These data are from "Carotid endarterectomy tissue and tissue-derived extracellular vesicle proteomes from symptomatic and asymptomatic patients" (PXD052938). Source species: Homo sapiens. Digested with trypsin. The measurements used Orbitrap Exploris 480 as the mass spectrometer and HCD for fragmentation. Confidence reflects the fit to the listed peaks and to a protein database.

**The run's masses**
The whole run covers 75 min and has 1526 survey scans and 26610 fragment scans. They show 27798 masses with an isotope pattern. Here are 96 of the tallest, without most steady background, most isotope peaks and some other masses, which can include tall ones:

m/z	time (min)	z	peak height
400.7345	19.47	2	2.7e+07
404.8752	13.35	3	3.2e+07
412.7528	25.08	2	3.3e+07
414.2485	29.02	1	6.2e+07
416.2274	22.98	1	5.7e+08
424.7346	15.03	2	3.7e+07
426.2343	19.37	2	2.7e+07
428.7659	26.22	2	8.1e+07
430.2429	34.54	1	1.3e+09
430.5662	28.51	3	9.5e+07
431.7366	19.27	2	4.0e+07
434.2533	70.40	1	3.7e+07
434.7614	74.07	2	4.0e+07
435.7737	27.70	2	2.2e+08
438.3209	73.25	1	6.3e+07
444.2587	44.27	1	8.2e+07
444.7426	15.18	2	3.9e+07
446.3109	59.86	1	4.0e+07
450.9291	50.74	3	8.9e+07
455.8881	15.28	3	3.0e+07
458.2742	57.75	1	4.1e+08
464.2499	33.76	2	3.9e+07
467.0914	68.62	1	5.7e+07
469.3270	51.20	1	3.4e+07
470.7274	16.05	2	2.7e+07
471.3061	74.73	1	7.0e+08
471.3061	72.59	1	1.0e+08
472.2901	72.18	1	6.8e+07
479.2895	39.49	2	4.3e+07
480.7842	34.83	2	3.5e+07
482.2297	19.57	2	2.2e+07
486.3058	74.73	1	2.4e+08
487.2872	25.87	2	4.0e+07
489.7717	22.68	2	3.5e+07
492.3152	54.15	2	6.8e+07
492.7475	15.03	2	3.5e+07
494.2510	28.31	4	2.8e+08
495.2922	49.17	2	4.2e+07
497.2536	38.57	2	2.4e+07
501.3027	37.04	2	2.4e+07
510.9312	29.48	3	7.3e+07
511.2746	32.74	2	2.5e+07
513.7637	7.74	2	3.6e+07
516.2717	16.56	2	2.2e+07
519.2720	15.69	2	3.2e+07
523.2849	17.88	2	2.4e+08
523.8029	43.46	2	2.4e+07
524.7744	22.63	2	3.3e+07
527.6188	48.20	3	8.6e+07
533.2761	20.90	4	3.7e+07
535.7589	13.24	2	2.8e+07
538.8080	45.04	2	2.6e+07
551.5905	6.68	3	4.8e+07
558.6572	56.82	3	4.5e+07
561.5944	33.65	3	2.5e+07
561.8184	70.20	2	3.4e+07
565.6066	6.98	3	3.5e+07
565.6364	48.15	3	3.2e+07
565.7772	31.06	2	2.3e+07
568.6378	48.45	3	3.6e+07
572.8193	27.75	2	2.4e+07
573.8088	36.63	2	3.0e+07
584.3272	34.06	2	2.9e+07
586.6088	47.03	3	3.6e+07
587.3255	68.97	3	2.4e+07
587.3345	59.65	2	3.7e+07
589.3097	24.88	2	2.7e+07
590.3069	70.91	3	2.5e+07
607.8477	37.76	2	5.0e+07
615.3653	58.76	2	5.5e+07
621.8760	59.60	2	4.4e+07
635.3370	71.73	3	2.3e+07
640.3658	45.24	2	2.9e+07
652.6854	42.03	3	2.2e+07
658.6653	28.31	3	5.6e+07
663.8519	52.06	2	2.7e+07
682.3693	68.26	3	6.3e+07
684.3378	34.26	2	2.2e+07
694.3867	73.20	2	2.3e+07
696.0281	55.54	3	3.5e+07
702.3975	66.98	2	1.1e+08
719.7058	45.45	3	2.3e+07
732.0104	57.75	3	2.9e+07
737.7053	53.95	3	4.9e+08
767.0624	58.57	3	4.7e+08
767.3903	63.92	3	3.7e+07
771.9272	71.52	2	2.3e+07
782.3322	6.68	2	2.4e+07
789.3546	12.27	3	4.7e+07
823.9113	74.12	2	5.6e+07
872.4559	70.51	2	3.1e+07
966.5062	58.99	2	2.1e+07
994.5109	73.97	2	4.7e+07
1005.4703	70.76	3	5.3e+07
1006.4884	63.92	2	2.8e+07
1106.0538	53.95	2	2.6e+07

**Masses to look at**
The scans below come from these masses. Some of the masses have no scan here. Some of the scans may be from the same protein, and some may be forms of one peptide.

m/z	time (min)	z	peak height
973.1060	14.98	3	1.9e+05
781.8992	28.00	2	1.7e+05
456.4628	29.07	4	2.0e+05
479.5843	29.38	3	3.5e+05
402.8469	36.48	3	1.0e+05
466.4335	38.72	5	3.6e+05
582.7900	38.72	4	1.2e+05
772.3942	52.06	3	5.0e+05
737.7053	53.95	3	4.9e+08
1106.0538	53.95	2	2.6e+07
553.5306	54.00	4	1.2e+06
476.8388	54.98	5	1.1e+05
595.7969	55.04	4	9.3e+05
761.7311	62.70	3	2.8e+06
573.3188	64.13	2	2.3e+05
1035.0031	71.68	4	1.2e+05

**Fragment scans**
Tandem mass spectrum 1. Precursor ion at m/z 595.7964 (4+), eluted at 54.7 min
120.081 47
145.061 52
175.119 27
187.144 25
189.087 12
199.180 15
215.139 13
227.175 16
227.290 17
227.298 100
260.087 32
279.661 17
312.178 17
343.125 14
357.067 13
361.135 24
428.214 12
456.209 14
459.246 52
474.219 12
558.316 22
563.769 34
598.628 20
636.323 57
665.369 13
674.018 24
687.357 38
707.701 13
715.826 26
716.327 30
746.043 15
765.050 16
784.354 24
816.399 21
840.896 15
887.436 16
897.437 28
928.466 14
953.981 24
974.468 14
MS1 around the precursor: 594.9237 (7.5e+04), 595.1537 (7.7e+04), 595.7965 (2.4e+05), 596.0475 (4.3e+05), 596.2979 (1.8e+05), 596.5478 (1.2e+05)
Top candidate: SGDTLLLLHHGDFSAEEVFHR [0.99]
Protein: Transmembrane protein 43 (TMEM43, Q9BTV4)
Peak identities:
120.081  Imm-F
145.061  b2
175.119  y1
187.144  internal TL-28
199.180  internal LL-28
215.139  internal TL
227.175  internal LL
260.087  b3
279.661  y4^2
312.178  y2
343.125  b4-18
361.135  b4
456.209  b5-18
459.246  y3
474.219  b5
558.316  y4
598.628  y15^3
636.323  y16^3
674.018  y17^3
687.357  y5
707.701  y18^3
715.826  y12^2
716.327  y12^2+i
746.043  y19^3
765.050  y20^3
784.354  y13^2
816.399  y6
840.896  y14^2
887.436  y7
897.437  y15^2
953.981  y16^2
974.468  y8

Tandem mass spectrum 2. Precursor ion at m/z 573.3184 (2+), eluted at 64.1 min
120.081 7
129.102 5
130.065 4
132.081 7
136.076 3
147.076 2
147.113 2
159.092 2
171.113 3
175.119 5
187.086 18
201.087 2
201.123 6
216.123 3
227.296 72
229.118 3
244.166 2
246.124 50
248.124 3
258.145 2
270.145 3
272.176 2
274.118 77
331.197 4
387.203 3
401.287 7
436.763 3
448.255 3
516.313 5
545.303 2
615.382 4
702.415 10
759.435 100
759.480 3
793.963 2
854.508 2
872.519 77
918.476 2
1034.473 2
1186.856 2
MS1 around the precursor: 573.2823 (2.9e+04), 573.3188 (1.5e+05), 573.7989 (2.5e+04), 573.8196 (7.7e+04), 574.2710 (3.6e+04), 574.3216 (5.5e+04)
Top candidate: SWIGSVDILR [0.99]
Protein: Protein-glutamine gamma-glutamyltransferase 2 (TGM2, P21980)
Peak identities:
159.092  Imm-W
171.113  internal IG
175.119  y1
201.123  internal DI-28
229.118  internal DI
246.124  a2
258.145  internal IGS
274.118  b2
387.203  b3
401.287  y3
436.763  y8^2
516.313  y4
615.382  y5
702.415  y6
759.435  y7
854.508  y8-18
872.519  y8

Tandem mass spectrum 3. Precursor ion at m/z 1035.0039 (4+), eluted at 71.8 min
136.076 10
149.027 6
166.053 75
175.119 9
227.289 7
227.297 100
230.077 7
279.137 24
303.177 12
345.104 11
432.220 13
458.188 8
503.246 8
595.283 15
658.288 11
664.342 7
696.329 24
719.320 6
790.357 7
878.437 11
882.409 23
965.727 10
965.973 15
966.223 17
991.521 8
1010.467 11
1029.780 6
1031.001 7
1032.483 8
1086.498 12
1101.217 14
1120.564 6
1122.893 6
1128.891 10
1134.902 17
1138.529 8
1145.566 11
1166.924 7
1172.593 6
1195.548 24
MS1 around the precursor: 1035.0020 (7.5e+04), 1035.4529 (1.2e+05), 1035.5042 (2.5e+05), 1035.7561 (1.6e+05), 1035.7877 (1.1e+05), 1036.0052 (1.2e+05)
Top candidate: LGEHNIDVLEGNEQFINAAKIITHPNFNGNTLDNDIM[+15.9949] [0.60]
Protein: Trypsin (P00761, Sus scrofa), a common contaminant, if the peptide is right
Peak identities:
166.053  y1
279.137  y2
345.104  internal DND
458.188  internal LDND
664.342  b6
878.437  b8
991.521  b9
1120.564  b10

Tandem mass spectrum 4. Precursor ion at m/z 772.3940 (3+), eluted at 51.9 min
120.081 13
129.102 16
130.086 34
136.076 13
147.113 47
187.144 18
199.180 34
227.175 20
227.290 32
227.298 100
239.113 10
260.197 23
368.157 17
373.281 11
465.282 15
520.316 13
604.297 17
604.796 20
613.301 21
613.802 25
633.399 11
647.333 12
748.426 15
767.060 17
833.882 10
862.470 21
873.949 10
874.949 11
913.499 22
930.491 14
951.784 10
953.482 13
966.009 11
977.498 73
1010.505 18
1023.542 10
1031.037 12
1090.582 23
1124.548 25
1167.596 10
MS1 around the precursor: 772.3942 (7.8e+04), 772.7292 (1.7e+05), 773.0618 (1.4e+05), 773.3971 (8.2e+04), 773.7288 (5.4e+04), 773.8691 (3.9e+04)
Top candidate: IITHP[+15.9949]NFNGNTLDNDIM[+15.9949]LIK [0.75]
Protein: Trypsin (P00761, Sus scrofa), a common contaminant, if the peptide is right
Peak identities:
120.081  Imm-F
129.102  y1-18
130.086  y1-17
147.113  y1
187.144  y3^2
199.180  a2
227.175  b2
239.113  internal TH
260.197  y2
373.281  y3
465.282  b4
520.316  y4
604.297  b11-18^2
604.796  b11-18^2+i
613.301  b11^2
613.802  b11^2+i
633.399  y5
748.426  y6
862.470  y7
913.499  y8-64
953.482  b8
977.498  y8
1010.505  b9
1090.582  y9
1124.548  b10

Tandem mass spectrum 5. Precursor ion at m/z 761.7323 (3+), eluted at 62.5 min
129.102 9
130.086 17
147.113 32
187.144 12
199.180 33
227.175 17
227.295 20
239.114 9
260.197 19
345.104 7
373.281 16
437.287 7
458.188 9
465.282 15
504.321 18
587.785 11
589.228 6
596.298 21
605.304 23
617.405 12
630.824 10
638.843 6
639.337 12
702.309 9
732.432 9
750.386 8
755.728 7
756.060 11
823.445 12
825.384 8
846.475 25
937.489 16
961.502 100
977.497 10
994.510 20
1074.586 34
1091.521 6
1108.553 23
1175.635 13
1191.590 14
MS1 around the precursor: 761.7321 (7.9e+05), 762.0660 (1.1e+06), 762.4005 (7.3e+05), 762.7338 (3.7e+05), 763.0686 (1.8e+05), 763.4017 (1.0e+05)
Top candidate: IITHPNFNGNTLDNDIMLIK [0.99]
Protein: Trypsin (P00761, Sus scrofa), a common contaminant
Peak identities:
129.102  y1-18
130.086  y1-17
147.113  y1
187.144  y3^2
199.180  a2
227.175  b2
239.114  internal TH
260.197  y2
345.104  internal DND
373.281  y3
437.287  a4
458.188  internal LDND
465.282  b4
504.321  y4
596.298  b11-18^2
605.304  b11^2
617.405  y5
732.432  y6
755.728  p-18^3
756.060  p-17^3
823.445  b7
825.384  b15-17^2
846.475  y7
937.489  b8
961.502  y8
994.510  b9
1074.586  y9
1091.521  b10-17
1108.553  b10
1175.635  y10
1191.590  b11-18

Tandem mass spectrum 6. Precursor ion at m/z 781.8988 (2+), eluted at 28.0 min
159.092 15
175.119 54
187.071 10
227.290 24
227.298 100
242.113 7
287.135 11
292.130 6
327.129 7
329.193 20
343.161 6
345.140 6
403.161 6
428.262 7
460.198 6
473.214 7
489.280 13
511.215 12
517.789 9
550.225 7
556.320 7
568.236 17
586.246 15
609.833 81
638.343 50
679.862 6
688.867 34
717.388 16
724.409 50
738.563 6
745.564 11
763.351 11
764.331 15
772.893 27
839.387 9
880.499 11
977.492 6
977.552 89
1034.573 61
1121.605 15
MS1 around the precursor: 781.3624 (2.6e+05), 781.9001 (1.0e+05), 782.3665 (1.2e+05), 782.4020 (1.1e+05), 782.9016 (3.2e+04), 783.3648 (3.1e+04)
Top candidate: GETGPSGPVGPAGAVGPR [0.99]
Protein: Collagen alpha-2(I) chain (COL1A2, P08123)
Peak identities:
175.119  y1
187.071  b2
242.113  internal GPS
327.129  b4-18
329.193  y3
343.161  internal TGPS
345.140  b4
428.262  y4
489.280  y11^2
511.215  b6-18
517.789  y12^2
556.320  y6
568.236  b7-18
586.246  b7
609.833  y14^2
638.343  y15^2
679.862  y16-18^2
688.867  y16^2
724.409  y8
772.893  p-18^2
839.387  b10
880.499  y10
977.552  y11
1034.573  y12
1121.605  y13

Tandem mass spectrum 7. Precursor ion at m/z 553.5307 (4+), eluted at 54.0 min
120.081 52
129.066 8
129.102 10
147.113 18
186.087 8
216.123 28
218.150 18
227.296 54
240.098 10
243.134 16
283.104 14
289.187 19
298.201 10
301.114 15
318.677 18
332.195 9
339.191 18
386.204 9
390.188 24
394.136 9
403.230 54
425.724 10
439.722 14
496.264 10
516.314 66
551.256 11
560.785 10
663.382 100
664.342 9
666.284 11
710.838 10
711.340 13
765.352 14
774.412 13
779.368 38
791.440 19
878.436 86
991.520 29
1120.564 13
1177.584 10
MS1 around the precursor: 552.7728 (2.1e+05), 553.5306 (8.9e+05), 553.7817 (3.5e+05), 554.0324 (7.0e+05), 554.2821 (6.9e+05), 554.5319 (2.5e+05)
Top candidate: LGEHNIDVLEGNEQFINAAK [0.99]
Protein: Trypsin (P00761, Sus scrofa), a common contaminant
Peak identities:
120.081  Imm-F
129.102  y1-18
147.113  y1
186.087  internal NA
218.150  y2
243.134  internal LE
283.104  internal EGN-18
289.187  y3
301.114  internal EGN
332.195  y6^2
386.204  y4-17
390.188  b7^2
403.230  y4
439.722  b8^2
496.264  b9^2
516.314  y5
551.256  b5
560.785  b10^2
663.382  y6
664.342  b6
710.838  b13^2
711.340  b13^2+i
774.412  y7-17
779.368  b7
791.440  y7
878.436  b8
991.520  b9
1120.564  b10
1177.584  b11

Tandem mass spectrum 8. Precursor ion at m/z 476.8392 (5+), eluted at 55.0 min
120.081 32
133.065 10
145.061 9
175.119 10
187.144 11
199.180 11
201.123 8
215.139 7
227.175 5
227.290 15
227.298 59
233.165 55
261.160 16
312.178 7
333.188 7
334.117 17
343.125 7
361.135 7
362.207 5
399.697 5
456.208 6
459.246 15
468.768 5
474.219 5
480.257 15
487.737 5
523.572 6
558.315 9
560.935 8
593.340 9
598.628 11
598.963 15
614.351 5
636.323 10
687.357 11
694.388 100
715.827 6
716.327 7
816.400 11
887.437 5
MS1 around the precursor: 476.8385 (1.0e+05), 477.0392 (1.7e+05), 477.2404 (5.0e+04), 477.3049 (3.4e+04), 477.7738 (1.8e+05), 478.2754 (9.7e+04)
The same neutral mass as scan 1, at another charge and at about the same time. Recurring here: that scan's y3, y4, y5, y6, y7, y12^2, y15^3 and y16^3.
Top candidate: SGDTLLLLHHGDFSAEEVFHR [0.99]
Protein: Transmembrane protein 43 (TMEM43, Q9BTV4)
Peak identities:
120.081  Imm-F
145.061  b2
175.119  y1
312.178  y2
343.125  b4-18
361.135  b4
399.697  y6-18^2
456.208  b5-18
459.246  y3
474.219  b5
487.737  y8^2
558.315  y4
560.935  y14^3
598.628  y15^3
598.963  y15^3+i
636.323  y16^3
687.357  y5
715.827  y12^2
716.327  y12^2+i
816.400  y6
887.437  y7
Likely co-fragmented peptide: FITIFGTR, charge 2, m/z 477.77; its peaks: b2 261.160, y3 333.188, b3 362.207, y4 480.257, y5 593.340, y6 694.388

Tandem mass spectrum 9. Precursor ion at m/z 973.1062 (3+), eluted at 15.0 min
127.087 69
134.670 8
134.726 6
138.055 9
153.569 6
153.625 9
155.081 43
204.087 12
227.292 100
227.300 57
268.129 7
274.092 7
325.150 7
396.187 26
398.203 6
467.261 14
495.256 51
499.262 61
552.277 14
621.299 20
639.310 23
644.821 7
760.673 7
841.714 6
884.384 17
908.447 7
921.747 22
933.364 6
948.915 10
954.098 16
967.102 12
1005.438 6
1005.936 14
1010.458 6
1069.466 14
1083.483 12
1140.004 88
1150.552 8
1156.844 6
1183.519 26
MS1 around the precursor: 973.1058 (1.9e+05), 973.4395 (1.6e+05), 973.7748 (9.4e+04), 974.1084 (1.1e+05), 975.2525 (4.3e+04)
Top candidate: GPP[+15.9949]GAVGSP[+15.9949]GVNGAP[+15.9949]GEAGRDGNP[+15.9949]GNDGPP[+15.9949]GR [0.35]
Protein: Collagen alpha-2(I) chain (COL1A2, P08123), if the peptide is right
Peak identities:
127.087  a2
155.081  b2
268.129  b3
325.150  b4
396.187  b5
398.203  internal P[+15.9949]GAVG
467.261  a6
495.256  b6
499.262  y5
552.277  b7
621.299  b8-18
639.310  b8
884.384  y18^2
908.447  b11
921.747  y30^3
954.098  y31^3
967.102  p-18^3
1005.438  y21^2
1010.458  b23^2
1069.466  y11
1083.483  y23^2
1140.004  y24^2
1150.552  b14
1183.519  y25^2

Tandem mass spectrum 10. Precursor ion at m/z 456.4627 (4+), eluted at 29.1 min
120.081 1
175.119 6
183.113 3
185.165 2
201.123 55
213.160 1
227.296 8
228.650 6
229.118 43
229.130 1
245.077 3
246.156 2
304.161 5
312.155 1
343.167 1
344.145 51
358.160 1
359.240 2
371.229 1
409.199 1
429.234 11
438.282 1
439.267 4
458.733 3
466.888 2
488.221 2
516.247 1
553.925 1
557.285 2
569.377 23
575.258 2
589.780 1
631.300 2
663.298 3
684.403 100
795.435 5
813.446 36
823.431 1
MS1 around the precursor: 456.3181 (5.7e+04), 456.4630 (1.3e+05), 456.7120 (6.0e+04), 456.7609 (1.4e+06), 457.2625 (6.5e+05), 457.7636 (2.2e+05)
Top candidate: VNFHM[+15.9949]FDVGGQRDER [0.90]
Protein: Guanine nucleotide-binding protein G(s) subunit alpha isoforms short (GNAS, P63092) (or a close relative)
Peak identities:
120.081  Imm-F
175.119  y1
304.161  y2
409.199  y7^2
458.733  y8^2
488.221  y12^3
516.247  y9^2
575.258  y14^3
589.780  y10^2
631.300  y11-64^2
663.298  y11^2
Likely co-fragmented peptide: VEDIPLAR, charge 2, m/z 456.76; its peaks: b2 229.118, y2 246.156, b3 344.145, y3 359.240, y5 569.377, y6 684.403, y7 813.446

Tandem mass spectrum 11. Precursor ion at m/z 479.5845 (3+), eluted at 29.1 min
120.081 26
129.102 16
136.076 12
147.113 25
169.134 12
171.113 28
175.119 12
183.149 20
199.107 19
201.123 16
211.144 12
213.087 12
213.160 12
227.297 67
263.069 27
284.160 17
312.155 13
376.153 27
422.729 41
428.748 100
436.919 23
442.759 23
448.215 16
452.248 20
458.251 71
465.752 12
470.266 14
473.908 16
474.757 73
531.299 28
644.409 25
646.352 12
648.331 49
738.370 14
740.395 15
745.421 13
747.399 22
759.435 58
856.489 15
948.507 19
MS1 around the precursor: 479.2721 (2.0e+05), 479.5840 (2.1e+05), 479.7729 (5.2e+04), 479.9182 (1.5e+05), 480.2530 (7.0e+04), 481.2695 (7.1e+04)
Top candidate: M[+15.9949]DLLPLHM[+15.9949]GLHK [0.90]
Protein: Protein-glutamine gamma-glutamyltransferase 2 (TGM2, P21980)
Peak identities:
129.102  y1-18
147.113  y1
263.069  b2
312.155  b3-64
376.153  b3
442.759  y8-64^2
458.251  p-64^3
473.908  p-17^3
474.757  y8^2
531.299  y9^2
738.370  y6
948.507  y8

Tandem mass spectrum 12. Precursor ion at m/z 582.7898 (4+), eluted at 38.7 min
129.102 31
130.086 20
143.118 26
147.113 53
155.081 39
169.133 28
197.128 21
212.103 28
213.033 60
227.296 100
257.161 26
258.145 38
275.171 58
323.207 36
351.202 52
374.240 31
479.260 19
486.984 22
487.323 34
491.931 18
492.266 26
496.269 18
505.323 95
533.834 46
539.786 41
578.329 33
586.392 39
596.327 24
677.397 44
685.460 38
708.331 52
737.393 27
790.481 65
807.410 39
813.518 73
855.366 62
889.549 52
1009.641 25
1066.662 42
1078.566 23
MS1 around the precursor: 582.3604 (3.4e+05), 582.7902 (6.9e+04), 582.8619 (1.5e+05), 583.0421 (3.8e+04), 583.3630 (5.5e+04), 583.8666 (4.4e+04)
Top candidate: AVAHVDDM[+15.9949]PNALSALSDLHAHK [0.90]
Protein: Hemoglobin subunit alpha (HBA1, P69905) (or a close relative)
Peak identities:
129.102  y1-18
130.086  y1-17
143.118  a2
147.113  y1
491.931  y14^3
492.266  y4
496.269  y9^2
539.786  y10^2
596.327  y11^2
708.331  b7
737.393  y14^2
807.410  y7
855.366  b8
1078.566  y10

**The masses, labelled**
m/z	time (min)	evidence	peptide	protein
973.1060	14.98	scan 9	GPP[+15.9949]GAVGSP[+15.9949]GVNGAP[+15.9949]GEAGRDGNP[+15.9949]GNDGPP[+15.9949]GR (only a guess)	COL1A2, if the peptide is right
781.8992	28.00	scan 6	GETGPSGPVGPAGAVGPR	COL1A2
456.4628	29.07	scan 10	VNFHM[+15.9949]FDVGGQRDER	GNAS (or a close relative)
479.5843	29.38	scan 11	M[+15.9949]DLLPLHM[+15.9949]GLHK	TGM2
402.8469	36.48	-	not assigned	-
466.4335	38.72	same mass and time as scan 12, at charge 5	AVAHVDDM[+15.9949]PNALSALSDLHAHK	HBA1 (or a close relative)
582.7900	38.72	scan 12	AVAHVDDM[+15.9949]PNALSALSDLHAHK	HBA1 (or a close relative)
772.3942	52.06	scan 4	IITHP[+15.9949]NFNGNTLDNDIM[+15.9949]LIK (uncertain)	Trypsin (P00761) of Sus scrofa, a contaminant, if the peptide is right
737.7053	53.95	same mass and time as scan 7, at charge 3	LGEHNIDVLEGNEQFINAAK	Trypsin (P00761) of Sus scrofa, a contaminant
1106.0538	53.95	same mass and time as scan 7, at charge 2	LGEHNIDVLEGNEQFINAAK	Trypsin (P00761) of Sus scrofa, a contaminant
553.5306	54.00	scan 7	LGEHNIDVLEGNEQFINAAK	Trypsin (P00761) of Sus scrofa, a contaminant
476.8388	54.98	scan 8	SGDTLLLLHHGDFSAEEVFHR	TMEM43
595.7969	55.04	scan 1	SGDTLLLLHHGDFSAEEVFHR	TMEM43
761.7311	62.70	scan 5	IITHPNFNGNTLDNDIMLIK	Trypsin (P00761) of Sus scrofa, a contaminant
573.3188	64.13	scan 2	SWIGSVDILR	TGM2
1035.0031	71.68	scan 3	LGEHNIDVLEGNEQFINAAKIITHPNFNGNTLDNDIM[+15.9949] (uncertain)	Trypsin (P00761) of Sus scrofa, a contaminant, if the peptide is right

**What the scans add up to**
- Scans 2 and 11: 2 peptides of Protein-glutamine gamma-glutamyltransferase 2 (TGM2, P21980). These scans cover residues 253-262 and 652-663 of its 687 residues.
- Scans 5 and 7: 2 peptides of Trypsin (P00761, Sus scrofa), a common contaminant. These scans cover residues 58-97 of its 231 residues. Scans 3 and 4 may belong here too.